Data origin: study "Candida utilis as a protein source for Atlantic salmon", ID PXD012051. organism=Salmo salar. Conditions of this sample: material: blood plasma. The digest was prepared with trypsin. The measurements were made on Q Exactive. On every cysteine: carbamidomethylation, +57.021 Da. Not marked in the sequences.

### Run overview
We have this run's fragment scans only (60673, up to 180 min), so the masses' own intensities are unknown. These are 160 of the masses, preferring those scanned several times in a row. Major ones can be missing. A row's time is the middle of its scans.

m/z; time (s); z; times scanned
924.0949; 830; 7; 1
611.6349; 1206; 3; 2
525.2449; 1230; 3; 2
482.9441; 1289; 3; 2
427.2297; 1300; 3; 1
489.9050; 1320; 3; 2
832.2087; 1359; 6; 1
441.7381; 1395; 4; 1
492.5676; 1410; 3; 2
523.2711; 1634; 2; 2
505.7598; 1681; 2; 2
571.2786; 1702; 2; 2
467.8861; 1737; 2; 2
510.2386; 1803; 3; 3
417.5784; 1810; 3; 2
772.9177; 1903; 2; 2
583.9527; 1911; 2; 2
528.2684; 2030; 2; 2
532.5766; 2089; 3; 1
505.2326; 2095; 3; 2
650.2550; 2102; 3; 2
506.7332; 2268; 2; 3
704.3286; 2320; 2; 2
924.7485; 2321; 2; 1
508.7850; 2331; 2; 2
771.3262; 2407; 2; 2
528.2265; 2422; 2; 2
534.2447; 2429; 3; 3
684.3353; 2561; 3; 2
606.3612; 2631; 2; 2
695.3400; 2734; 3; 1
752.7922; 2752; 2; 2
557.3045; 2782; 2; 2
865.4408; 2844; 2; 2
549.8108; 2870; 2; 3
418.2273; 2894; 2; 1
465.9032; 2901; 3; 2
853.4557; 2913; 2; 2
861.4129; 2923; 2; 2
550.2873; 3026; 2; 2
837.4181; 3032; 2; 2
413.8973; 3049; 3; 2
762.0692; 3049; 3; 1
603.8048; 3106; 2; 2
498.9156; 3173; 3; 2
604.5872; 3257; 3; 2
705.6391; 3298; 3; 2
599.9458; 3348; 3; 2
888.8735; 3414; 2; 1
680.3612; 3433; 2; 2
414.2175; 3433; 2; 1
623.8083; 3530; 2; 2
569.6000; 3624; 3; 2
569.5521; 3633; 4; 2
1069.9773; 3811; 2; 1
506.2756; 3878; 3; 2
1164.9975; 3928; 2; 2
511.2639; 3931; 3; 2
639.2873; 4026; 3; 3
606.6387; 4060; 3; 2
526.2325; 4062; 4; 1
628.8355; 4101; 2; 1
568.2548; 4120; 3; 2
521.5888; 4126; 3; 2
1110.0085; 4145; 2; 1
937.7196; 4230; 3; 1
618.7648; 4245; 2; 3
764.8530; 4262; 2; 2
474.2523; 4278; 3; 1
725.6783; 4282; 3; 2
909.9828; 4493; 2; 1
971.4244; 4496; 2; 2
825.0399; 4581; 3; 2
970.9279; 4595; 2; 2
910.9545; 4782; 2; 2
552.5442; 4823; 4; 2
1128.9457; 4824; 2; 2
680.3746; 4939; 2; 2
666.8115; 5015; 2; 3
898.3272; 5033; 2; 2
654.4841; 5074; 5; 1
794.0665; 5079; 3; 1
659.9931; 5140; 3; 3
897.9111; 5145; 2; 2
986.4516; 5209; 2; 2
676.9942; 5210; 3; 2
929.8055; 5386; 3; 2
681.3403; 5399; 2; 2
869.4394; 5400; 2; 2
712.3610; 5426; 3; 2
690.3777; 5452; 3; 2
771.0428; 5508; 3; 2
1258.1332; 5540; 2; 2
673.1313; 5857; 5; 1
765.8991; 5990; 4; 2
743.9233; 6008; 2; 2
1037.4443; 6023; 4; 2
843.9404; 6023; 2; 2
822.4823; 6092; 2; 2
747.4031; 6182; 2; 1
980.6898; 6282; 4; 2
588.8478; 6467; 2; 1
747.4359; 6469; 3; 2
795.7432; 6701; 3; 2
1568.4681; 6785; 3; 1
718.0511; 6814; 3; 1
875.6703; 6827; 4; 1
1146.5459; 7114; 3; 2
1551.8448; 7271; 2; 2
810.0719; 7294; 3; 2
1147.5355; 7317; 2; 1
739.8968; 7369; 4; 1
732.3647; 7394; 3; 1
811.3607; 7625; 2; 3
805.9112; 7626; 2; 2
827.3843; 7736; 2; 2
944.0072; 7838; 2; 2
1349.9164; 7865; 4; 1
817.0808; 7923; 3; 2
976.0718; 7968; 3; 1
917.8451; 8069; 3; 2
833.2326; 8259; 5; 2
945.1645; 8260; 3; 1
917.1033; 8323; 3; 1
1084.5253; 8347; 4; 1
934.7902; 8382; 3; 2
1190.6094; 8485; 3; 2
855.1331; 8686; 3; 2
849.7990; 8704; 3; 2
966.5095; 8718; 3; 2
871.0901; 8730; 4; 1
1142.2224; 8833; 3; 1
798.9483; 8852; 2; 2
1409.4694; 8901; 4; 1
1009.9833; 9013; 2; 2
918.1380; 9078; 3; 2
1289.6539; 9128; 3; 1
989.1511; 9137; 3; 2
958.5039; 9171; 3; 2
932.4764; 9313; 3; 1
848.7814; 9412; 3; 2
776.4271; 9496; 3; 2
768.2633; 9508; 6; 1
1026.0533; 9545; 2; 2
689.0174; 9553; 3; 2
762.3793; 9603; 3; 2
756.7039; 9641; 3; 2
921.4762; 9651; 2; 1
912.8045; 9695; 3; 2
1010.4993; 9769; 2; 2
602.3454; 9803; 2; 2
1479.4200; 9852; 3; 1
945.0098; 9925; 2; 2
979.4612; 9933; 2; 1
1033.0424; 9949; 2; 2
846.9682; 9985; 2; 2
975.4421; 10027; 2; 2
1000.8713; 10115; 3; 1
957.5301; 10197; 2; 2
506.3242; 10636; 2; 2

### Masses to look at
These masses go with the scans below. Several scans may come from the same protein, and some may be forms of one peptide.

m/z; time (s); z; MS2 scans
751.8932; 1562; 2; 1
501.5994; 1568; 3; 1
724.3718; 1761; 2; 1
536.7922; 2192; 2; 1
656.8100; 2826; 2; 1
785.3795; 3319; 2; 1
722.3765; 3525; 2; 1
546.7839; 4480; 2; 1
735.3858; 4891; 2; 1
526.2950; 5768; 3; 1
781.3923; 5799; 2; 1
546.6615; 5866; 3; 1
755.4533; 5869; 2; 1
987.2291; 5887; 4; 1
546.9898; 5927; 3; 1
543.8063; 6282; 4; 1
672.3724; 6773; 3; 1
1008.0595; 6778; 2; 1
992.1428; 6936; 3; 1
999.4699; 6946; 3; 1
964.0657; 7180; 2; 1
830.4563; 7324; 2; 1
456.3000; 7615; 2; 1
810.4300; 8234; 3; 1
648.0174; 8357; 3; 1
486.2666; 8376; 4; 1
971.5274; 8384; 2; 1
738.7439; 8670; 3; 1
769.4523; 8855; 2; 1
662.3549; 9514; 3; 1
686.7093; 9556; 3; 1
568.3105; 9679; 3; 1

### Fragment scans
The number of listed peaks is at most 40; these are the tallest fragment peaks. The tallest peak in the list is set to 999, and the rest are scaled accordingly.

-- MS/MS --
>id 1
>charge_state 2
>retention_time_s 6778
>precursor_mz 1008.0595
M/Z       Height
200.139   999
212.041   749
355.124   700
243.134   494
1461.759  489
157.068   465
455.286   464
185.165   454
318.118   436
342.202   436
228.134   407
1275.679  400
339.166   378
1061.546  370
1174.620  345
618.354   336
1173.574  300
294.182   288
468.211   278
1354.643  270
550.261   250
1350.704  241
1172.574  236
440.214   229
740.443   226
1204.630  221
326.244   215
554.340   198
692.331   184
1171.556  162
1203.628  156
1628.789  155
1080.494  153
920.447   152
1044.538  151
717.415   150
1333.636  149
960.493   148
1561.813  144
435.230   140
Peak labels: 618.35 is y5, 717.42 is y6 +V, 960.49 is y8 +NE, 1061.55 is y9 +T, 1174.62 is y10 +L, 1275.68 is y11 +T, 1461.76 is y12 +W, 326.24 is b3 +LVL, 455.29 is b4 +E, 740.44 is b6 +VW, 185.17 is a2, 342.20 is internal VLE
Putative peptide: LVLEVWTLTNEVDDLKK
Confidence: 99%
Lower-ranked matches: none in contention

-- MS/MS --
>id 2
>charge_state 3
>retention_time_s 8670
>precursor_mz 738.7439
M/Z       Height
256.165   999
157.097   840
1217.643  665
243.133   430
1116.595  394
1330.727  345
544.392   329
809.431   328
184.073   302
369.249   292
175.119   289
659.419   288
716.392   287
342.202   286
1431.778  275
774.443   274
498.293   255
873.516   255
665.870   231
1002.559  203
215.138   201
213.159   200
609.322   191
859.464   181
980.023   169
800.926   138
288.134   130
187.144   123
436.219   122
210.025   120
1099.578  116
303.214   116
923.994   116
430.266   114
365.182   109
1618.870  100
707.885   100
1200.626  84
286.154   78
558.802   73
Peak labels: 175.12 is y1 +R, 303.21 is y2 +K, 544.39 is y4 +LK, 659.42 is y5 +D, 774.44 is y6 +D, 873.52 is y7 +V, 1002.56 is y8 +E, 1116.60 is y9 +N, 558.80 is y9 2+, 1217.64 is y10 +T, 609.32 is y10 2+, 1330.73 is y11 +L, 665.87 is y11 2+, 1431.78 is y12 +T, 716.39 is y12 2+, 809.43 is y13 2+ +W, 980.02 is y16 2+ +LEV, 157.10 is b1 +(carb)-L, 256.17 is b2 +V, 369.25 is b3 +L, 498.29 is b4 +E, 1099.58 is y9-NH3, 1200.63 is y10-NH3, 707.89 is y12-NH3 2+, 800.93 is y13-NH3 2+, 187.14 is internal TL-CO, 213.16 is internal VL, 215.14 is internal TL, 243.13 is internal LE, 286.15 is internal VW, 288.13 is internal WT, 342.20 is internal VLE
Putative peptide: (carb)-LVLEVWTLTNEVDDLKKR
Confidence: 90%
Lower-ranked matches: none in contention

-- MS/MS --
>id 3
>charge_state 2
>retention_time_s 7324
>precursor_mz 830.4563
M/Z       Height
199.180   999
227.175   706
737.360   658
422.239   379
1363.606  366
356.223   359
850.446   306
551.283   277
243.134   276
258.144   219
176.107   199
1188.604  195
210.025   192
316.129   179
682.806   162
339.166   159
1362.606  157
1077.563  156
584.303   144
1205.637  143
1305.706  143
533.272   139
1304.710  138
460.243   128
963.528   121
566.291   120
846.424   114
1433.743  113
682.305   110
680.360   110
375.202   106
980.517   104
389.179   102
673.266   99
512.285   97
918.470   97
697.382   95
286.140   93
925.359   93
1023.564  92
Peak labels: 422.24 is y3 +FQK, 551.28 is y4 +E, 737.36 is y5 +W, 850.45 is y6 +I, 963.53 is y7 +L, 1077.56 is y8 +N, 1205.64 is y9 +Q, 1304.71 is y10 +V, 1433.74 is y11 +E, 227.18 is b2 +II, 356.22 is b3 +E, 697.38 is b6 +VQN, 258.14 is y2-NH3, 533.27 is y4-H2O, 1188.60 is y9-NH3, 680.36 is b6-NH3, 199.18 is a2, 243.13 is internal IE, 316.13 is internal WE, 1305.71 is y10 isotope
Putative peptide: IIEVQNLIWEFQK
Confidence: 99%
Lower-ranked matches: none in contention

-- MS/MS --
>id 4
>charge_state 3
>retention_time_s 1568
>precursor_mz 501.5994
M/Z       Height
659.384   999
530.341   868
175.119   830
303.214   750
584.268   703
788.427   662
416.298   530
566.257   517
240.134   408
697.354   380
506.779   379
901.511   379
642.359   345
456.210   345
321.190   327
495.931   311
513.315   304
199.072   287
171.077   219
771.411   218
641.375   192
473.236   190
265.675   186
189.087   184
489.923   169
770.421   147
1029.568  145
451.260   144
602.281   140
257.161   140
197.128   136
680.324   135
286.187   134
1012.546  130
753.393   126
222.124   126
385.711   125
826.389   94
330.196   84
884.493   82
Peak labels: 175.12 is y1 +R, 303.21 is y2 +K, 416.30 is y3 +I, 530.34 is y4 +N, 265.68 is y4 2+, 659.38 is y5 +E, 330.20 is y5 2+, 788.43 is y6 +E, 901.51 is y7 +L, 451.26 is y7 2+, 1029.57 is y8 +Q, 602.28 is b5, 286.19 is y2-NH3, 513.32 is y4-NH3, 257.16 is y4-NH3 2+, 641.38 is y5-H2O, 642.36 is y5-NH3, 321.19 is y5-H2O 2+, 770.42 is y6-H2O, 385.71 is y6-H2O 2+, 884.49 is y7-NH3, 1012.55 is y8-NH3, 506.78 is y8-NH3 2+, 199.07 is b2-H2O, 456.21 is b4-H2O, 584.27 is b5-H2O, 697.35 is b6-H2O, 826.39 is b7-H2O, 189.09 is a2, 473.24 is internal SEKQ
Putative peptide: ESEKQLEENIKR
Confidence: 99%
Lower-ranked matches: none in contention

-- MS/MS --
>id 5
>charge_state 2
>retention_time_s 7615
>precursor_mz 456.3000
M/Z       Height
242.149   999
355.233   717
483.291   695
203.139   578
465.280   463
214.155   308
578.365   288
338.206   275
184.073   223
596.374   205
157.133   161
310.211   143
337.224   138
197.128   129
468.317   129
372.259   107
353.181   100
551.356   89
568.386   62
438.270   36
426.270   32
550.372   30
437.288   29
Peak labels: 203.14 is y2 +AL, 242.15 is b2 +QI, 355.23 is b3 +L, 483.29 is b4 +Q, 596.37 is b5 +I, 337.22 is b3-H2O, 338.21 is b3-NH3, 465.28 is b4-H2O, 578.37 is b5-H2O, 214.16 is a2, 426.27 is internal QIIA, 468.32 is internal ILQI
Putative peptide: QILQIIAL
Confidence: 99%
Lower-ranked matches: none in contention

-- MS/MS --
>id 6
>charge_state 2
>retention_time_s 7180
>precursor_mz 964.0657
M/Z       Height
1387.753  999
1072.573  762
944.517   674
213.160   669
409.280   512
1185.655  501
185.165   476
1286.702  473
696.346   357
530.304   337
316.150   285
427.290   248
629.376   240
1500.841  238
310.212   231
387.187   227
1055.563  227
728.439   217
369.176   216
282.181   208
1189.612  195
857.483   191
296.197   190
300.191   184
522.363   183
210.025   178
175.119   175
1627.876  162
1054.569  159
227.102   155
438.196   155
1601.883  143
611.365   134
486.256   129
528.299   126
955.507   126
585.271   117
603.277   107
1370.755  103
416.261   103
Peak labels: 175.12 is y1 +R, 416.26 is y3 +LQ, 530.30 is y4 +N, 629.38 is y5 +V, 728.44 is y6 +V, 857.48 is y7 +E, 944.52 is y8 +S, 1072.57 is y9 +Q, 1185.66 is y10 +L, 1286.70 is y11 +T, 1387.75 is y12 +T, 1500.84 is y13 +I, 1601.88 is y14 +T, 213.16 is b2 +LV, 427.29 is b4 +LT, 1054.57 is y9-H2O, 409.28 is b4-H2O, 522.36 is b5-H2O, 185.17 is a2, 316.15 is internal SEV
Putative peptide: LVLTITTLQSEVVNLQR
Confidence: 99%
Lower-ranked matches: none in contention

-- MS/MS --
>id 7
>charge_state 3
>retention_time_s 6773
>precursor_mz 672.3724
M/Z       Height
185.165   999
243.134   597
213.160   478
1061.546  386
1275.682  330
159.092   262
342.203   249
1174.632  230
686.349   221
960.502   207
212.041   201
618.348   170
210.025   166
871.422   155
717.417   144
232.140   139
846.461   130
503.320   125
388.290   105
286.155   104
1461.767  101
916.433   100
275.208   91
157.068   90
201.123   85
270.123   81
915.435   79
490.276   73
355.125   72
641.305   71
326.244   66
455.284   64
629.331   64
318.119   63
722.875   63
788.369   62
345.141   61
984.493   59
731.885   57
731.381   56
Same neutral mass as scan 1, at another charge and at about the same time. Shared peaks include that scan's b4, y5, y6, y8, y9, y10, y11 and y12.
Peak labels: 275.21 is y2 +KK, 388.29 is y3 +L, 503.32 is y4 +D, 618.35 is y5 +D, 717.42 is y6 +V, 846.46 is y7 +E, 960.50 is y8 +N, 1061.55 is y9 +T, 1174.63 is y10 +L, 1275.68 is y11 +T, 1461.77 is y12 +W, 731.38 is y12 2+, 213.16 is b2 +LV, 326.24 is b3 +L, 455.28 is b4 +E, 629.33 is y11-H2O 2+, 722.88 is y12-NH3 2+, 185.17 is a2, 243.13 is internal LE, 286.16 is internal VW, 342.20 is internal VLE, 345.14 is internal TNE, 159.09 is imm. W, 731.89 is y12 2+ isotope
Putative peptide: LVLEVWTLTNEVDDLKK
Confidence: 99%
Lower-ranked matches: none in contention

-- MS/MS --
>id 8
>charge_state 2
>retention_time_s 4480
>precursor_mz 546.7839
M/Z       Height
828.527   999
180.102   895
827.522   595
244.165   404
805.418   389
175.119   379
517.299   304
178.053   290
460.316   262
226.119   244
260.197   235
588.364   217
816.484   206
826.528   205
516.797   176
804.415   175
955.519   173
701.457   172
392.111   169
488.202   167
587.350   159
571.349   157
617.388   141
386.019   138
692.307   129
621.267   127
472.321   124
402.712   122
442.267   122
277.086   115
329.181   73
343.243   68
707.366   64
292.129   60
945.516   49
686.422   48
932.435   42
Peak labels: 260.20 is y2 +LK, 460.32 is y4 +SL, 588.36 is y5 +Q, 701.46 is y6 +L, 816.48 is y7 +D, 945.52 is y8 +E, 277.09 is b2 +M(ox)E, 392.11 is b3 +D, 571.35 is y5-NH3
Putative peptide: M(ox)EDLQSLLK
Confidence: 99%
Lower-ranked matches: none in contention

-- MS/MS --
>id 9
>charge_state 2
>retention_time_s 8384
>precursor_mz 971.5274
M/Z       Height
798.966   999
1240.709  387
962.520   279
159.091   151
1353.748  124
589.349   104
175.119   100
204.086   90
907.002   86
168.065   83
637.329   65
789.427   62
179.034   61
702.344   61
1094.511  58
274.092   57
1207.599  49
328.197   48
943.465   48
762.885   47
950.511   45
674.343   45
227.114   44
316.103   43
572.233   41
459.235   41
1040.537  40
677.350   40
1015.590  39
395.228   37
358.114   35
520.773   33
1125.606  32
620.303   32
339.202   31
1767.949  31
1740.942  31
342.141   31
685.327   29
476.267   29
Peak labels: 175.12 is y1 +R, 476.27 is y4 +MGL, 589.35 is y5 +I, 789.43 is y7 +AE, 1015.59 is y9 +LI, 1240.71 is y11 +PQ, 798.97 is y14 2+ +SRI, 907.00 is y16 2+ +TD, 702.34 is b6, 1040.54 is b9 +PQL, 520.77 is b9 2+, 677.35 is b12 2+ +IAE, 1767.95 is b16, 328.20 is y3-NH3, 459.24 is y4-NH3, 572.23 is b5-NH3, 674.34 is a6, 962.52 is prec-H2O 2+, 339.20 is internal IPQ
Putative peptide: ETDSRIPQLIAEIMGLR
Confidence: 99%
Lower-ranked matches: none in contention

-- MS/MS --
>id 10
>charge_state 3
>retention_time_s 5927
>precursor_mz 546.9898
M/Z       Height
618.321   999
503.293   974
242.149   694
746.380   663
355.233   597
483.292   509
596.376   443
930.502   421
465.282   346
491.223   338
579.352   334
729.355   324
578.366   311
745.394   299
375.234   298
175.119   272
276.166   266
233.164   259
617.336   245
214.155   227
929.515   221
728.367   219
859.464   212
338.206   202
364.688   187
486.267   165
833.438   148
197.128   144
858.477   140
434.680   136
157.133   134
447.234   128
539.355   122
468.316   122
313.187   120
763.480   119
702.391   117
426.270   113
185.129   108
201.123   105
Relative to scan 5, the neutral mass is about 727.36 Da heavier. Recurring here: that scan's b2, b3, b4 and b5. Shifted by that mass: scan 5's y2 to 930.50 (y8 here).
Peak labels: 175.12 is y1 +R, 276.17 is y2 +T, 375.23 is y3 +V, 503.29 is y4 +Q, 618.32 is y5 +N(deam), 746.38 is y6 +Q, 859.46 is y7 +L, 930.50 is y8 +A, 242.15 is b2 +QI, 355.23 is b3 +L, 483.29 is b4 +Q, 596.38 is b5 +I, 486.27 is y4-NH3, 728.37 is y6-H2O, 729.36 is y6-NH3, 364.69 is y6-H2O 2+, 338.21 is b3-NH3, 465.28 is b4-H2O, 578.37 is b5-H2O, 579.35 is b5-NH3, 214.16 is a2, 157.13 is internal IA-CO, 185.13 is internal IA, 201.12 is internal VT, 313.19 is internal ALQ, 426.27 is internal QIIA, 468.32 is internal ILQI
Putative peptide: QILQIIALQN(deam)QVTR
Confidence: 95%
Lower-ranked matches: none in contention

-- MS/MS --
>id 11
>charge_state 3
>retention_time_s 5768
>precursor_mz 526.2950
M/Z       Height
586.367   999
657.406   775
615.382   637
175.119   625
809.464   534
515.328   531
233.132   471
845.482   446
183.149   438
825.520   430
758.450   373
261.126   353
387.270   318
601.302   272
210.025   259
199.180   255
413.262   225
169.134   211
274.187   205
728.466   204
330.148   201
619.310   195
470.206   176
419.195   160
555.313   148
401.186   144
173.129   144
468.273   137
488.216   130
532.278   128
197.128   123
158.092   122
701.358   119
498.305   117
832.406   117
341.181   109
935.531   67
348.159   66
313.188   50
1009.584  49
Peak labels: 175.12 is y1 +R, 274.19 is y2 +V, 387.27 is y3 +I, 515.33 is y4 +Q, 586.37 is y5 +A, 657.41 is y6 +A, 758.45 is y7 +T, 845.48 is y8 +S, 261.13 is b2 +M(ox)L, 348.16 is b3 +S, 419.20 is b4 +A, 532.28 is b5 +L, 619.31 is b6 +S, 158.09 is y1-NH3, 498.31 is y4-NH3, 197.13 is b2-CH4SO, 330.15 is b3-H2O, 401.19 is b4-H2O, 555.31 is b6-CH4SO, 601.30 is b6-H2O, 233.13 is a2, 313.19 is internal AQI
Putative peptide: M(ox)LSALSLSTAAQIVR
Confidence: 99%
Lower-ranked matches: none in contention

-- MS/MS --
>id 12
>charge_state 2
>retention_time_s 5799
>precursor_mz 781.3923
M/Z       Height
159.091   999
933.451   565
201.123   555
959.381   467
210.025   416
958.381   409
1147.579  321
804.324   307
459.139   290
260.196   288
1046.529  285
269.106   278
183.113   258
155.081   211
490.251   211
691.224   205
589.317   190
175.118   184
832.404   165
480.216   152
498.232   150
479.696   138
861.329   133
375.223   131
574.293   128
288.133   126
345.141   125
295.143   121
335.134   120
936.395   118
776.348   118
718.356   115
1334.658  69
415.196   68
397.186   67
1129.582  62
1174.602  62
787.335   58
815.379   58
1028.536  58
Peak labels: 260.20 is y2 +LK, 375.22 is y3 +D, 490.25 is y4 +D, 589.32 is y5 +V, 718.36 is y6 +E, 832.40 is y7 +N, 933.45 is y8 +T, 1046.53 is y9 +L, 1147.58 is y10 +T, 574.29 is y10 2+, 415.20 is b3 +EVW, 815.38 is y7-NH3, 1129.58 is y10-H2O, 397.19 is b3-H2O, 498.23 is b4-H2O, 201.12 is a2, 288.13 is internal WT, 345.14 is internal TNE, 159.09 is imm. W
Putative peptide: EVWTLTNEVDDLK
Confidence: 99%
Lower-ranked matches: none in contention

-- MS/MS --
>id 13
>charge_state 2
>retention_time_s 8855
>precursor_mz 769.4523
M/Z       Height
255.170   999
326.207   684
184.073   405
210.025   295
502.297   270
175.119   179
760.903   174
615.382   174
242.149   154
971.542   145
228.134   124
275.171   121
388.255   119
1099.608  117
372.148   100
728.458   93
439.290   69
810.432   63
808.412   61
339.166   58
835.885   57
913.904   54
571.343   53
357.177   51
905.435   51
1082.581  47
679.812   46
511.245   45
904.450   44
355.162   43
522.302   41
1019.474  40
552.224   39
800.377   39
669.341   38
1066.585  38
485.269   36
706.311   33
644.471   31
Peak labels: 275.17 is y2 +QK, 388.26 is y3 +L, 502.30 is y4 +N, 615.38 is y5 +L, 728.46 is y6 +I, 971.54 is y8 +NE, 1099.61 is y9 +Q, 255.17 is b2 +(fo)-II, 326.21 is b3 +A, 439.29 is b4 +I, 810.43 is b7 +QNE, 485.27 is y4-NH3, 1082.58 is y9-NH3, 228.13 is internal LN, 242.15 is internal IQ, 339.17 is internal NEI-H2O, 357.18 is internal NEI, 372.15 is internal QNE
Putative peptide: (fo)-IIAIQNEILNLQK
Confidence: 90%
Lower-ranked matches: none in contention

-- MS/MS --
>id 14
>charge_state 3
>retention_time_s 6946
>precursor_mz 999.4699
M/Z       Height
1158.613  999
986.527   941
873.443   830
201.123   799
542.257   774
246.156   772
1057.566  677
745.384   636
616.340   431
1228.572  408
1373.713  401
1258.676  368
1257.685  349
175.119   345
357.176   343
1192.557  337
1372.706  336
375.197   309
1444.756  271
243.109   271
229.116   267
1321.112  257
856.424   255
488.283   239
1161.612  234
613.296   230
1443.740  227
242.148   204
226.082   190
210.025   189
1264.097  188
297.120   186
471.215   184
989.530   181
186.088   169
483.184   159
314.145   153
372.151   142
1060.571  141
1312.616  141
Peak labels: 175.12 is y1 +R, 246.16 is y2 +A, 375.20 is y3 +E, 488.28 is y4 +L, 616.34 is y5 +Q, 745.38 is y6 +E, 873.44 is y7 +Q, 986.53 is y8 +L, 1057.57 is y9 +A, 1158.61 is y10 +T, 1257.69 is y11 +V, 1372.71 is y12 +D, 1443.74 is y13 +A, 1192.56 is y21 2+, 229.12 is b2 +DI, 357.18 is b3 +Q, 471.22 is b4 +N, 542.26 is b5 +A, 613.30 is b6 +A, 856.42 is y7-NH3, 201.12 is a2, 186.09 is internal NA, 242.15 is internal IQ, 243.11 is internal QN, 314.15 is internal QNA, 372.15 is internal NAAD, 1373.71 is y12 isotope, 1444.76 is y13 isotope
Putative peptide: DIQNAASQQFNENAADVTALQEQLEAR + a sodium ion in place of a proton (+21.982 Da) (site open)
Confidence: 90%
Lower-ranked matches: none in contention

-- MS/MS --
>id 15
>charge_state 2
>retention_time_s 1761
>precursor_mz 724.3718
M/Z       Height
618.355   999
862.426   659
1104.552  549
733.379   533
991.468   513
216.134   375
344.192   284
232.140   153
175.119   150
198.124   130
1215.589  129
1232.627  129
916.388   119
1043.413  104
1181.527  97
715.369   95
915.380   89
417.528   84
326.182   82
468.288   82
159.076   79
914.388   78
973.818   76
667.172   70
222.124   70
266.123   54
Peak labels: 175.12 is y1 +R, 618.36 is y5, 733.38 is y6 +N(deam), 862.43 is y7 +E, 991.47 is y8 +E, 1104.55 is y9 +L, 216.13 is b2 +SK, 344.19 is b3 +Q, 1215.59 is y10-NH3, 198.12 is b2-H2O, 326.18 is b3-H2O
Putative peptide: SKQLEEN(deam)TTQLR
Confidence: 98%
Lower-ranked matches: none in contention

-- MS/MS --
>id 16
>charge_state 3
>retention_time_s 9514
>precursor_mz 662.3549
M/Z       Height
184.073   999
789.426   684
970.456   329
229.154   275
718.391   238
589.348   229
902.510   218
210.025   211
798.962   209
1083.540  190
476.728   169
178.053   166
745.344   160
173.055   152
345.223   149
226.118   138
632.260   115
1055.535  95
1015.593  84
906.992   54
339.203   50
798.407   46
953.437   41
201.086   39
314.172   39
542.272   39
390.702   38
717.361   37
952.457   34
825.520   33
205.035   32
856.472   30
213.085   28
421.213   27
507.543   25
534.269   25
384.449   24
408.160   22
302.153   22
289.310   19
Compared with scan 9, this peptide measures about 43.00 Da heavier. Shared peaks include scan 9's y5, y7, y9, y14 2+ and y16 2+. Moved by the same mass, divided by the ion's charge: that scan's b6 to 745.34, b9 to 1083.54, b9 2+ to 542.27.
Peak labels: 345.22 is y3 +GLR, 589.35 is y5 +IM, 718.39 is y6 +E, 789.43 is y7 +A, 902.51 is y8 +I, 1015.59 is y9 +L, 798.96 is y14 2+, 856.47 is y15 2+ +D, 906.99 is y16 2+ +T, 173.06 is b1 +(carb)-E, 632.26 is b5, 745.34 is b6 +I, 970.46 is b8 +PQ, 1083.54 is b9 +L, 542.27 is b9 2+, 953.44 is b8-NH3, 476.73 is b8-H2O 2+, 201.09 is internal AE, 226.12 is internal PQ, 302.15 is internal IMG, 314.17 is internal IAE, 339.20 is internal IPQ
Putative peptide: (carb)-ETDSRIPQLIAEIMGLR
Confidence: 85%
Lower-ranked matches: none in contention

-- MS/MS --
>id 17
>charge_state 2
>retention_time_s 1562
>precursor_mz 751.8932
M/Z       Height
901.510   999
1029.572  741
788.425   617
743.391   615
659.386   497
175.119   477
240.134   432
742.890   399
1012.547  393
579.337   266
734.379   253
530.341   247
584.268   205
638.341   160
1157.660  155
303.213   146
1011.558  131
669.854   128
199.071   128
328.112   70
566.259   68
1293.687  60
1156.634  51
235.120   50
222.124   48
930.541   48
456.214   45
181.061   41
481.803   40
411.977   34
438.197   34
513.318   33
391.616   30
Same neutral mass as scan 4, in a different charge state and at about the same time. Recurring here: scan 4's y1, y2, y4, y5, y6, y7 and y8.
Peak labels: 175.12 is y1 +R, 303.21 is y2 +K, 530.34 is y4 +NI, 659.39 is y5 +E, 788.43 is y6 +E, 901.51 is y7 +L, 1029.57 is y8 +Q, 1157.66 is y9 +K, 579.34 is y9 2+, 513.32 is y4-NH3, 1011.56 is y8-H2O, 1012.55 is y8-NH3, 199.07 is b2-H2O, 328.11 is b3-H2O, 456.21 is b4-H2O, 584.27 is b5-H2O, 742.89 is prec-H2O 2+, 743.39 is prec-NH3 2+
Putative peptide: ESEKQLEENIKR
Confidence: 99%
Lower-ranked matches: none in contention

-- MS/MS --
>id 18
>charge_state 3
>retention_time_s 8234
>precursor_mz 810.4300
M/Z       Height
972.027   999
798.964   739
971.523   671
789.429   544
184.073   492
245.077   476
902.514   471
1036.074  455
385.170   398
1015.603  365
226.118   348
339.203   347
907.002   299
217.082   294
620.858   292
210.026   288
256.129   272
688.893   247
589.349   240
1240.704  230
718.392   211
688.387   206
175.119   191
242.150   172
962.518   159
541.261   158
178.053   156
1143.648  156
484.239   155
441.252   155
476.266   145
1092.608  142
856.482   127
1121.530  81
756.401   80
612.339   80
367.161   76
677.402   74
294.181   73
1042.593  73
Peak labels: 175.12 is y1 +R, 476.27 is y4 +MGL, 589.35 is y5 +I, 718.39 is y6 +E, 789.43 is y7 +A, 902.51 is y8 +I, 1015.60 is y9 +L, 1143.65 is y10 +Q, 1240.70 is y11 +P, 620.86 is y11 2+, 677.40 is y12 2+ +I, 798.96 is y14 2+ +SR, 856.48 is y15 2+ +D, 907.00 is y16 2+ +T, 971.52 is y17 2+ +E, 245.08 is b2 +DE, 612.34 is y11-NH3 2+, 962.52 is y17-H2O 2+, 217.08 is a2, 226.12 is internal PQ, 242.15 is internal QL, 339.20 is internal IPQ, 972.03 is y17 2+ isotope
Putative peptide: DELKETDSRIPQLIAEIMGLR as its M+2 isotope
Confidence: 90%
Lower-ranked matches: none in contention

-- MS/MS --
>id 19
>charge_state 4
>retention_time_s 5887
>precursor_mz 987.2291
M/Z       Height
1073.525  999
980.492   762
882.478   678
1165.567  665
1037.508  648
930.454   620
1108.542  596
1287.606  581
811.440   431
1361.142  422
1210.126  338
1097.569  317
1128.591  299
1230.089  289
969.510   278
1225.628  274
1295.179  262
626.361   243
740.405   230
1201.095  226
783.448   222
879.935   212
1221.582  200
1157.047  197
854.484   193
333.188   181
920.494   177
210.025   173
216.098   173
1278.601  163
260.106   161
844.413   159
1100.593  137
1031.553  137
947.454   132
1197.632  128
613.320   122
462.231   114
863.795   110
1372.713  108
Peak labels: 333.19 is y3 +SAR, 462.23 is y4 +E, 947.45 is y8, 844.41 is y14 2+, 879.94 is y15 2+ +A, 930.45 is y16 2+ +T, 1037.51 is y18 2+ +DV, 1108.54 is y20 2+ +AA, 1165.57 is y21 2+ +N, 1230.09 is y22 2+ +E, 626.36 is b5, 740.41 is b6 +N, 811.44 is b7 +A, 882.48 is b8 +A, 969.51 is b9 +S, 1097.57 is b10 +Q, 1225.63 is b11 +Q, 613.32 is b11 2+, 1157.05 is y21-NH3 2+, 1221.58 is y22-NH3 2+, 1278.60 is y23-NH3 2+, 783.45 is a7, 854.48 is a8, 1197.63 is a11, 216.10 is internal SQ
Putative peptide: LRDIQNAASQQFNENAADVTALQEQLEAREEESAR as its M+1 isotope
Confidence: 55%
Lower-ranked matches: LRDIQNAASQQFN(deam)ENAADVTALQEQLEAREEESAR - 40%

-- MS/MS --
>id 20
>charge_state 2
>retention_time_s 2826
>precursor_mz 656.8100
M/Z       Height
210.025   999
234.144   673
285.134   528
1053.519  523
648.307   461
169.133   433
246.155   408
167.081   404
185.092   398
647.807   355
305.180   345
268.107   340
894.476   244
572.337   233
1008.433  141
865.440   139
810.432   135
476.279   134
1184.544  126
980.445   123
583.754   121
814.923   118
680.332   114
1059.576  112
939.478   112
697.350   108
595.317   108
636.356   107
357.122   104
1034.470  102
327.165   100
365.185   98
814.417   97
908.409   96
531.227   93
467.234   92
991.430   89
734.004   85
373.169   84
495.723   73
Peak labels: 234.14 is y2 +SK, 305.18 is y3 +A, 697.35 is y6 +QIE(na), 810.43 is y7 +I, 939.48 is y8 +E, 1053.52 is y9 +N, 1184.54 is y10 +M, 1008.43 is b8, 680.33 is y6-NH3, 357.12 is b3-NH3, 991.43 is b8-NH3, 980.45 is a8, 647.81 is prec-H2O 2+, 648.31 is prec-NH3 2+
Putative peptide: QMNEIQIEASK, carrying a sodium ion in place of a proton (+21.982 Da) at an undetermined site
Confidence: 90%
Lower-ranked matches: none in contention

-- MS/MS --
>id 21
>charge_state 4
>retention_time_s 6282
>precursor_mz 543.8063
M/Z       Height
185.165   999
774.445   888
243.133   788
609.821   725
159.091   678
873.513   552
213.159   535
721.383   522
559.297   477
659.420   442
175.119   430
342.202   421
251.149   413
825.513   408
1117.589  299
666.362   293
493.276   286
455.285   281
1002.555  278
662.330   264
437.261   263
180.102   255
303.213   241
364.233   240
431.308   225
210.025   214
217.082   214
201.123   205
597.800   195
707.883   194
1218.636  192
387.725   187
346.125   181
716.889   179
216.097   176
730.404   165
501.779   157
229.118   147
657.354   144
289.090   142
Compared with scan 2, the neutral mass is about 42.01 Da lighter. Recurring here: scan 2's y1, y2, y5, y6, y7 and y8.
Peak labels: 175.12 is y1 +R, 303.21 is y2 +K, 431.31 is y3 +K, 659.42 is y5 +DL, 774.45 is y6 +D, 387.73 is y6 2+, 873.51 is y7 +V, 437.26 is y7 2+, 1002.56 is y8 +E, 501.78 is y8 2+, 1117.59 is y9 +N(deam), 559.30 is y9 2+, 1218.64 is y10 +T, 609.82 is y10 2+, 666.36 is y11 2+ +L, 716.89 is y12 2+ +T, 213.16 is b2 +LV, 455.29 is b4 +LE, 657.35 is y11-H2O 2+, 707.88 is y12-H2O 2+, 185.17 is a2, 201.12 is internal EV-CO, 217.08 is internal TN(deam), 229.12 is internal EV, 243.13 is internal LE, 342.20 is internal VLE, 346.13 is internal TN(deam)E, 159.09 is imm. W
Putative peptide: LVLEVWTLTN(deam)EVDDLKKR
Confidence: 99%
Lower-ranked matches: none in contention

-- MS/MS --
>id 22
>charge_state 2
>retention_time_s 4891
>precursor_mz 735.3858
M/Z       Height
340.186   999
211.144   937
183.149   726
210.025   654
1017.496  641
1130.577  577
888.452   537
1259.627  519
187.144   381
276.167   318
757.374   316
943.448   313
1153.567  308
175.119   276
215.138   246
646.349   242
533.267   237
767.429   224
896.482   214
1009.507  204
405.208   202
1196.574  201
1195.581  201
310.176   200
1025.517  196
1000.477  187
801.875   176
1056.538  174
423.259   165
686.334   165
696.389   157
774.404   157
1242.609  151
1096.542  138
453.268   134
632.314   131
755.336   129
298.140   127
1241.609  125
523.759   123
Peak labels: 175.12 is y1 +R, 276.17 is y2 +T, 405.21 is y3 +E, 533.27 is y4 +Q, 646.35 is y5 +L, 774.40 is y6 +Q, 888.45 is y7 +N, 1017.50 is y8 +E, 1130.58 is y9 +L, 1259.63 is y10 +E, 211.14 is b2 +(+26)-IA, 340.19 is b3 +E, 453.27 is b4 +L, 1000.48 is y8-NH3, 1241.61 is y10-H2O, 183.15 is a2, 1242.61 is y10-H2O isotope
Putative peptide: (+26)-IAELENQLQETR
Confidence: 85%
Lower-ranked matches: none in contention

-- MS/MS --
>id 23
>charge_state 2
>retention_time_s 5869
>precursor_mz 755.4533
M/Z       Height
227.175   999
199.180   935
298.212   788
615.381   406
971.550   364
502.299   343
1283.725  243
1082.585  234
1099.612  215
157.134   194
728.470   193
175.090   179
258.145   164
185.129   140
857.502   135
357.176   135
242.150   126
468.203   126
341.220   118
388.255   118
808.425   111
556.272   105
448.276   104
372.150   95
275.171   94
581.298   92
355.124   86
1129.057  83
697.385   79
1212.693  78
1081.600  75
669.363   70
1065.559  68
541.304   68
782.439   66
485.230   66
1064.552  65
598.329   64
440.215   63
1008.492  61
Against scan 13, this peptide measures about 28.00 Da lighter. Recurring here: scan 13's y2, y3, y4, y5, y6, y8 and y9. Shifted by that mass: scan 13's b2 to 227.18, b3 to 298.21, b7 to 782.44.
Peak labels: 275.17 is y2 +QK, 388.26 is y3 +L, 502.30 is y4 +N, 615.38 is y5 +L, 728.47 is y6 +I, 857.50 is y7 +E, 971.55 is y8 +N, 1099.61 is y9 +Q, 1212.69 is y10 +I, 1283.73 is y11 +A, 227.18 is b2 +II, 298.21 is b3 +A, 782.44 is b7, 258.15 is y2-NH3, 1081.60 is y9-H2O, 1082.59 is y9-NH3, 541.30 is y9-H2O 2+, 199.18 is a2, 157.13 is internal IA-CO, 185.13 is internal IA, 242.15 is internal IQ, 341.22 is internal ILN, 357.18 is internal NEI, 372.15 is internal QNE
Putative peptide: IIAIQNEILNLQK
Confidence: 99%
Lower-ranked matches: none in contention

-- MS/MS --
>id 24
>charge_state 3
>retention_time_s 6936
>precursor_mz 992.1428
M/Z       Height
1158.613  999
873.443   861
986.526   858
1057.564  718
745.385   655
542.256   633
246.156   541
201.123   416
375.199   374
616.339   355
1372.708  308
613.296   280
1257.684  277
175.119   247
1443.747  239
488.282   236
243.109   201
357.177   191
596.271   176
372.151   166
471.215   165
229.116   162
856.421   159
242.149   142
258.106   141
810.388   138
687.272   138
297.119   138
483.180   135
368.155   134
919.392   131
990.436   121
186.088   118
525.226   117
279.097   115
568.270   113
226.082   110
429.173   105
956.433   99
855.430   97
Relative to scan 14, this peptide measures about 21.98 Da lighter. The peaks in common include scan 14's y6, y7, y8, y9, y10, y11, y12 and y13.
Peak labels: 175.12 is y1 +R, 246.16 is y2 +A, 375.20 is y3 +E, 488.28 is y4 +L, 616.34 is y5 +Q, 745.39 is y6 +E, 873.44 is y7 +Q, 986.53 is y8 +L, 1057.56 is y9 +A, 1158.61 is y10 +T, 1257.68 is y11 +V, 1372.71 is y12 +D, 1443.75 is y13 +A, 229.12 is b2 +DI, 357.18 is b3 +Q, 471.22 is b4 +N, 542.26 is b5 +A, 613.30 is b6 +A, 855.43 is y7-H2O, 856.42 is y7-NH3, 525.23 is b5-NH3, 596.27 is b6-NH3, 201.12 is a2, 186.09 is internal NA, 242.15 is internal IQ, 243.11 is internal QN, 258.11 is internal QE, 372.15 is internal NAAD, 429.17 is internal NENA
Putative peptide: DIQNAASQQFNENAADVTALQEQLEAR
Confidence: 99%
Lower-ranked matches: none in contention

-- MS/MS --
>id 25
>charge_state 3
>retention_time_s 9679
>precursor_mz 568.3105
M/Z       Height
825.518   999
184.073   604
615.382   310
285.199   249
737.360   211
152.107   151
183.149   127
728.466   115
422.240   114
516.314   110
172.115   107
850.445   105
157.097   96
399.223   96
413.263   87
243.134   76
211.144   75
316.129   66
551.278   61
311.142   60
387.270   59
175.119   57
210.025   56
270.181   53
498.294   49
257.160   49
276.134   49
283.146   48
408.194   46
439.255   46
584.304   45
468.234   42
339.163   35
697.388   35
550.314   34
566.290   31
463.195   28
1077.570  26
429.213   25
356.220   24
Against scan 3, the neutral mass is about 43.01 Da heavier. Shared peaks include scan 3's y3, y4, y5, y6 and y8. Shifted by that mass: that scan's b2 to 270.18, b3 to 399.22.
Peak labels: 422.24 is y3 +FQK, 551.28 is y4 +E, 737.36 is y5 +W, 850.45 is y6 +I, 1077.57 is y8 +NL, 157.10 is b1 +(carb)-I, 270.18 is b2 +I, 399.22 is b3 +E, 498.29 is b4 +V, 257.16 is y2-H2O
Putative peptide: (carb)-IIEVQNLIWEFQK
Confidence: 90%
Lower-ranked matches: none in contention

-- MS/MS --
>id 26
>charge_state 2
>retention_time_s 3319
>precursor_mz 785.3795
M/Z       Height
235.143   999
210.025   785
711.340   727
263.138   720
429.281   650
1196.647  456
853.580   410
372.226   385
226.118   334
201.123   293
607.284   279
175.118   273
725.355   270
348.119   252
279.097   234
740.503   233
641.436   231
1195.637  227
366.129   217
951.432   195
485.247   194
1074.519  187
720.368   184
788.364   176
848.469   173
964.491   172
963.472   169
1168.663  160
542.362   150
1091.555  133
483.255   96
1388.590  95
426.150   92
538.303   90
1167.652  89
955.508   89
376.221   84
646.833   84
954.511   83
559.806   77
Peak labels: 720.37 is y7, 848.47 is y8 +K, 1091.56 is y10 +QD, 279.10 is b2 +YD, 366.13 is b3 +S, 607.28 is b5 +LQ, 963.47 is b8 +DKL, 1074.52 is y10-NH3, 348.12 is b3-H2O
Putative peptide: YDSLQDKLGSAMNK
Confidence: 99%
Lower-ranked matches: none in contention

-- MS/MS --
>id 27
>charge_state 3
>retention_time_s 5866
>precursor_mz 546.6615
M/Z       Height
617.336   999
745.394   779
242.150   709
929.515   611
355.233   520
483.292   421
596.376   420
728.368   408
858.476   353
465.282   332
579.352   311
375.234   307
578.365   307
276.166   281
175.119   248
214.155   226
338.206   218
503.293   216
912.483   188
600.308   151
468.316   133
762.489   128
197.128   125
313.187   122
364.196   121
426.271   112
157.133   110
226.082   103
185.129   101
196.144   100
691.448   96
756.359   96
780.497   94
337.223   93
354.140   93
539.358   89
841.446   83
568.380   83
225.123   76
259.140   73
Relative to scan 10, the neutral mass is about 0.98 Da lighter. The peaks in common include scan 10's b2, b3, b4, b5, y1, y2, y3 and y4. Shifted by that mass: scan 10's y5 to 617.34, y6 to 745.39, y7 to 858.48, y8 to 929.52.
Peak labels: 175.12 is y1 +R, 276.17 is y2 +T, 375.23 is y3 +V, 503.29 is y4 +Q, 617.34 is y5 +N, 745.39 is y6 +Q, 858.48 is y7 +L, 929.52 is y8 +A, 242.15 is b2 +QI, 355.23 is b3 +L, 483.29 is b4 +Q, 596.38 is b5 +I, 780.50 is b7 +IA, 259.14 is y2-NH3, 600.31 is y5-NH3, 728.37 is y6-NH3, 364.20 is y6-H2O 2+, 841.45 is y7-NH3, 912.48 is y8-NH3, 225.12 is b2-NH3, 337.22 is b3-H2O, 338.21 is b3-NH3, 465.28 is b4-H2O, 578.37 is b5-H2O, 579.35 is b5-NH3, 691.45 is b6-H2O, 762.49 is b7-H2O, 214.16 is a2, 568.38 is a5, 157.13 is internal IA-CO, 185.13 is internal IA, 313.19 is internal ALQ, 426.27 is internal QIIA, 468.32 is internal ILQI
Putative peptide: QILQIIALQNQVTR
Confidence: 99%
Lower-ranked matches: none in contention

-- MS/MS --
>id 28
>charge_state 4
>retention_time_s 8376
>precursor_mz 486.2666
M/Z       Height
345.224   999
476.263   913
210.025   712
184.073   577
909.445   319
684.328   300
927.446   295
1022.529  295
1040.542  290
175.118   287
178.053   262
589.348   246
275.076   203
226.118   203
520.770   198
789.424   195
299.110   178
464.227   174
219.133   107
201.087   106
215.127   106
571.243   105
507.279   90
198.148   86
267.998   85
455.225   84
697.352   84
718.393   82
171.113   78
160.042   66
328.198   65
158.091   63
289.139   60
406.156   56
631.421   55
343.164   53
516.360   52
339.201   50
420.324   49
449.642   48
Same neutral mass as scan 9, at another charge and at about the same time. Shared peaks include that scan's b9, b9 2+, y1, y4, y5 and y7.
Peak labels: 175.12 is y1 +R, 345.22 is y3 +GL, 476.26 is y4 +M, 589.35 is y5 +I, 718.39 is y6 +E, 789.42 is y7 +A, 927.45 is b8, 464.23 is b8 2+, 1040.54 is b9 +L, 520.77 is b9 2+, 158.09 is y1-NH3, 328.20 is y3-NH3, 571.24 is b5-H2O, 684.33 is b6-H2O, 343.16 is b6-NH3 2+, 909.45 is b8-H2O, 455.23 is b8-H2O 2+, 1022.53 is b9-H2O, 171.11 is internal GL, 201.09 is internal AE, 226.12 is internal PQ, 339.20 is internal IPQ
Putative peptide: ETDSRIPQLIAEIMGLR
Confidence: 99%
Lower-ranked matches: none in contention

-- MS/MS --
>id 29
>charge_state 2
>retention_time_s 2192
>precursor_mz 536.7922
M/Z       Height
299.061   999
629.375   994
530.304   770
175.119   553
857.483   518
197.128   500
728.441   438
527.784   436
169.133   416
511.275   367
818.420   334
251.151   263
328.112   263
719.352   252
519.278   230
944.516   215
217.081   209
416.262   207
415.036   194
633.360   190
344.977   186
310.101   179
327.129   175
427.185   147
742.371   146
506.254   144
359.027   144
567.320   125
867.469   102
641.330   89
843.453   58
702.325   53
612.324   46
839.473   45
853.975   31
Relative to scan 6, this peptide measures about 854.55 Da lighter. Shared peaks include scan 6's y1, y3, y4, y5, y6, y7 and y8.
Peak labels: 175.12 is y1 +R, 416.26 is y3 +LQ, 530.30 is y4 +N, 629.38 is y5 +V, 728.44 is y6 +V, 857.48 is y7 +E, 944.52 is y8 +S, 839.47 is y7-H2O, 327.13 is b3-H2O, 328.11 is b3-NH3, 427.19 is b4-NH3, 527.78 is prec-H2O 2+, 217.08 is internal SE
Putative peptide: QSEVVNLQR
Confidence: 99%
Lower-ranked matches: none in contention

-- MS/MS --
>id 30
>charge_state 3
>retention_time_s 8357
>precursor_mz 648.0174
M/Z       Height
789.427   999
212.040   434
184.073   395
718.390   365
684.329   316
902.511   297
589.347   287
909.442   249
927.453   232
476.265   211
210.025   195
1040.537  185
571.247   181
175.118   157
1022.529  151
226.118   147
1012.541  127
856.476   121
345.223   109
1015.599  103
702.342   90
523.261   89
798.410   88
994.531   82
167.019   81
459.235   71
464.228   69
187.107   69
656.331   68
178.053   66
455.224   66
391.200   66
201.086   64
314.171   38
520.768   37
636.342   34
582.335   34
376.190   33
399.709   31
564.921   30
The same neutral mass as scan 28, in a different charge state and at about the same time. The peaks in common include scan 28's b9, b9 2+, y1, y3, y4, y5, y6 and y7.
Peak labels: 175.12 is y1 +R, 345.22 is y3 +GL, 476.27 is y4 +M, 589.35 is y5 +I, 718.39 is y6 +E, 789.43 is y7 +A, 902.51 is y8 +I, 1015.60 is y9 +L, 856.48 is y15 2+, 702.34 is b6, 927.45 is b8 +PQ, 464.23 is b8 2+, 1040.54 is b9 +L, 520.77 is b9 2+, 459.24 is y4-NH3, 571.25 is b5-H2O, 684.33 is b6-H2O, 391.20 is b7-H2O 2+, 909.44 is b8-H2O, 455.22 is b8-H2O 2+, 1022.53 is b9-H2O, 1012.54 is a9, 201.09 is internal AE, 226.12 is internal PQ, 314.17 is internal IAE
Putative peptide: ETDSRIPQLIAEIMGLR
Confidence: 99%
Lower-ranked matches: none in contention

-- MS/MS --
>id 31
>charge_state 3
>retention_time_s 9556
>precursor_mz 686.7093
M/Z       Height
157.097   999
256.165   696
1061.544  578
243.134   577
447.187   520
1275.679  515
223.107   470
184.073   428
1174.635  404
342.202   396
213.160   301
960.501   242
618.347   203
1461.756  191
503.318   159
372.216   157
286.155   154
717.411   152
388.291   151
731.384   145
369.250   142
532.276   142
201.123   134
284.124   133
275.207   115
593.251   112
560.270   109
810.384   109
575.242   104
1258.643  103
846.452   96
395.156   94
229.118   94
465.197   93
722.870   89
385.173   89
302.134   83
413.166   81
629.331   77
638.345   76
Compared with scan 1, the neutral mass is about 43.00 Da heavier. The peaks in common include scan 1's y5, y6, y8, y9, y10, y11 and y12. Shifted by that mass: that scan's b3 to 369.25.
Peak labels: 275.21 is y2 +KK, 388.29 is y3 +L, 503.32 is y4 +D, 618.35 is y5 +D, 717.41 is y6 +V, 846.45 is y7 +E, 960.50 is y8 +N, 1061.54 is y9 +T, 1174.64 is y10 +L, 1275.68 is y11 +T, 638.35 is y11 2+, 1461.76 is y12 +W, 731.38 is y12 2+, 157.10 is b1 +(carb)-L, 256.17 is b2 +V, 369.25 is b3 +L, 1258.64 is y11-NH3, 629.33 is y11-H2O 2+, 722.87 is y12-NH3 2+, 201.12 is internal EV-CO, 213.16 is internal VL, 229.12 is internal EV, 243.13 is internal LE, 286.16 is internal VW, 342.20 is internal VLE
Putative peptide: (carb)-LVLEVWTLTNEVDDLKK
Confidence: 85%
Lower-ranked matches: none in contention

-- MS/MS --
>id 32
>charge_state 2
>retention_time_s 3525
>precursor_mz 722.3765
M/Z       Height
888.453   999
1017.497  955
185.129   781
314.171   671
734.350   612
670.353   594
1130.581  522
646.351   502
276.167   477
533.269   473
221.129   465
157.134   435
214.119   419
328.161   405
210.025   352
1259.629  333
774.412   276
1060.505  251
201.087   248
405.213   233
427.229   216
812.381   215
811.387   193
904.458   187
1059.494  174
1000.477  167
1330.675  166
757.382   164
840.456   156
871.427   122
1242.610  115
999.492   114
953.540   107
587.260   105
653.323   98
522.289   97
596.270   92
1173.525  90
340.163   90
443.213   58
Against scan 22, the neutral mass is about 26.02 Da lighter. Recurring here: that scan's y3, y4, y5, y6, y7, y8, y9 and y10. Shifted by that mass: that scan's b2 to 185.13, b3 to 314.17.
Peak labels: 276.17 is y2 +TR, 405.21 is y3 +E, 533.27 is y4 +Q, 646.35 is y5 +L, 774.41 is y6 +Q, 888.45 is y7 +N, 1017.50 is y8 +E, 1130.58 is y9 +L, 1259.63 is y10 +E, 185.13 is b2 +IA, 314.17 is b3 +E, 757.38 is y6-NH3, 871.43 is y7-NH3, 999.49 is y8-H2O, 1000.48 is y8-NH3, 157.13 is a2, 201.09 is internal AE, 443.21 is internal AELE
Putative peptide: IAELENQLQETR
Confidence: 99%
Lower-ranked matches: none in contention

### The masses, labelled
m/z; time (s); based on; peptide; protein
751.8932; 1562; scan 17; ESEKQLEENIKR; Leucine-rich repeat-containing protein DDB_G0290503 isoform X1 (A0ABM3CUI0)
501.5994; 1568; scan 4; ESEKQLEENIKR; Leucine-rich repeat-containing protein DDB_G0290503 isoform X1 (A0ABM3CUI0)
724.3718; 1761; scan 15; SKQLEEN(deam)TTQLR; Leucine-rich repeat-containing protein DDB_G0290503 isoform X1 (A0ABM3CUI0)
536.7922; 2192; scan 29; QSEVVNLQR; Leucine-rich repeat-containing protein DDB_G0290503 isoform X1 (A0ABM3CUI0)
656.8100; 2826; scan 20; QMNEIQIEASK, carrying a sodium ion in place of a proton (+21.982 Da) at an undetermined site; Leucine-rich repeat-containing protein DDB_G0290503 isoform X1 (A0ABM3CUI0)
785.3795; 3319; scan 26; YDSLQDKLGSAMNK; Leucine-rich repeat-containing protein DDB_G0290503 isoform X1 (A0ABM3CUI0)
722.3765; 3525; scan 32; IAELENQLQETR; Leucine-rich repeat-containing protein DDB_G0290503 isoform X1 (A0ABM3CUI0)
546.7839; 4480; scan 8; M(ox)EDLQSLLK; Leucine-rich repeat-containing protein DDB_G0290503 isoform X1 (A0ABM3CUI0)
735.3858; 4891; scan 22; (+26)-IAELENQLQETR; Leucine-rich repeat-containing protein DDB_G0290503 isoform X1 (A0ABM3CUI0)
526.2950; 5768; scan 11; M(ox)LSALSLSTAAQIVR; Leucine-rich repeat-containing protein DDB_G0290503 isoform X1 (A0ABM3CUI0)
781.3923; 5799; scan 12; EVWTLTNEVDDLK; Leucine-rich repeat-containing protein DDB_G0290503 isoform X1 (A0ABM3CUI0)
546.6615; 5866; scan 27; QILQIIALQNQVTR; Leucine-rich repeat-containing protein DDB_G0290503 isoform X1 (A0ABM3CUI0)
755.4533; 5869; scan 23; IIAIQNEILNLQK; Leucine-rich repeat-containing protein DDB_G0290503 isoform X1 (A0ABM3CUI0)
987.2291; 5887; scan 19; LRDIQNAASQQFNENAADVTALQEQLEAREEESAR as its M+1 isotope (uncertain); Leucine-rich repeat-containing protein DDB_G0290503 isoform X1 (A0ABM3CUI0)
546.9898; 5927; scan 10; QILQIIALQN(deam)QVTR; Leucine-rich repeat-containing protein DDB_G0290503 isoform X1 (A0ABM3CUI0)
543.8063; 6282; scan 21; LVLEVWTLTN(deam)EVDDLKKR; Leucine-rich repeat-containing protein DDB_G0290503 isoform X1 (A0ABM3CUI0)
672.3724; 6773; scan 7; LVLEVWTLTNEVDDLKK; Leucine-rich repeat-containing protein DDB_G0290503 isoform X1 (A0ABM3CUI0)
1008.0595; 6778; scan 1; LVLEVWTLTNEVDDLKK; Leucine-rich repeat-containing protein DDB_G0290503 isoform X1 (A0ABM3CUI0)
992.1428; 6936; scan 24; DIQNAASQQFNENAADVTALQEQLEAR; Leucine-rich repeat-containing protein DDB_G0290503 isoform X1 (A0ABM3CUI0)
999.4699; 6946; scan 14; DIQNAASQQFNENAADVTALQEQLEAR plus a sodium ion in place of a proton (+21.982 Da), site not determined; Leucine-rich repeat-containing protein DDB_G0290503 isoform X1 (A0ABM3CUI0)
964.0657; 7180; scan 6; LVLTITTLQSEVVNLQR; Leucine-rich repeat-containing protein DDB_G0290503 isoform X1 (A0ABM3CUI0)
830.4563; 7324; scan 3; IIEVQNLIWEFQK; Leucine-rich repeat-containing protein DDB_G0290503 isoform X1 (A0ABM3CUI0)
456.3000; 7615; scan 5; QILQIIAL; Leucine-rich repeat-containing protein DDB_G0290503 isoform X1 (A0ABM3CUI0)
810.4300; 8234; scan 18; DELKETDSRIPQLIAEIMGLR as its M+2 isotope; Leucine-rich repeat-containing protein DDB_G0290503 isoform X1 (A0ABM3CUI0)
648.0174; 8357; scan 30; ETDSRIPQLIAEIMGLR; Leucine-rich repeat-containing protein DDB_G0290503 isoform X1 (A0ABM3CUI0)
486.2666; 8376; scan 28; ETDSRIPQLIAEIMGLR; Leucine-rich repeat-containing protein DDB_G0290503 isoform X1 (A0ABM3CUI0)
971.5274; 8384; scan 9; ETDSRIPQLIAEIMGLR; Leucine-rich repeat-containing protein DDB_G0290503 isoform X1 (A0ABM3CUI0)
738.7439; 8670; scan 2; (carb)-LVLEVWTLTNEVDDLKKR; Leucine-rich repeat-containing protein DDB_G0290503 isoform X1 (A0ABM3CUI0)
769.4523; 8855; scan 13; (fo)-IIAIQNEILNLQK; Leucine-rich repeat-containing protein DDB_G0290503 isoform X1 (A0ABM3CUI0)
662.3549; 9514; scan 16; (carb)-ETDSRIPQLIAEIMGLR; Leucine-rich repeat-containing protein DDB_G0290503 isoform X1 (A0ABM3CUI0)
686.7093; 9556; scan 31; (carb)-LVLEVWTLTNEVDDLKK; Leucine-rich repeat-containing protein DDB_G0290503 isoform X1 (A0ABM3CUI0)
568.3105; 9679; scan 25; (carb)-IIEVQNLIWEFQK; Leucine-rich repeat-containing protein DDB_G0290503 isoform X1 (A0ABM3CUI0)

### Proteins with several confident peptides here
- Scans 1, 2, 3, 4, 5, 6, 7, 8, 9, 10, 11, 12, 13, 14, 15, 16, 17, 18, 19, 20, 21, 22, 23, 24, 25, 26, 27, 28, 29, 30, 31 and 32: 20 peptides of Leucine-rich repeat-containing protein DDB_G0290503 isoform X1 (LOC106569441, A0ABM3CUI0). These scans cover residues 547-559, 594-625, 685-696, 718-752, 778-791, 802-819, 861-873, 908-921, 937-948, 956-976, 997-1005, 1008-1019 and 1038-1048 of its 2322 residues.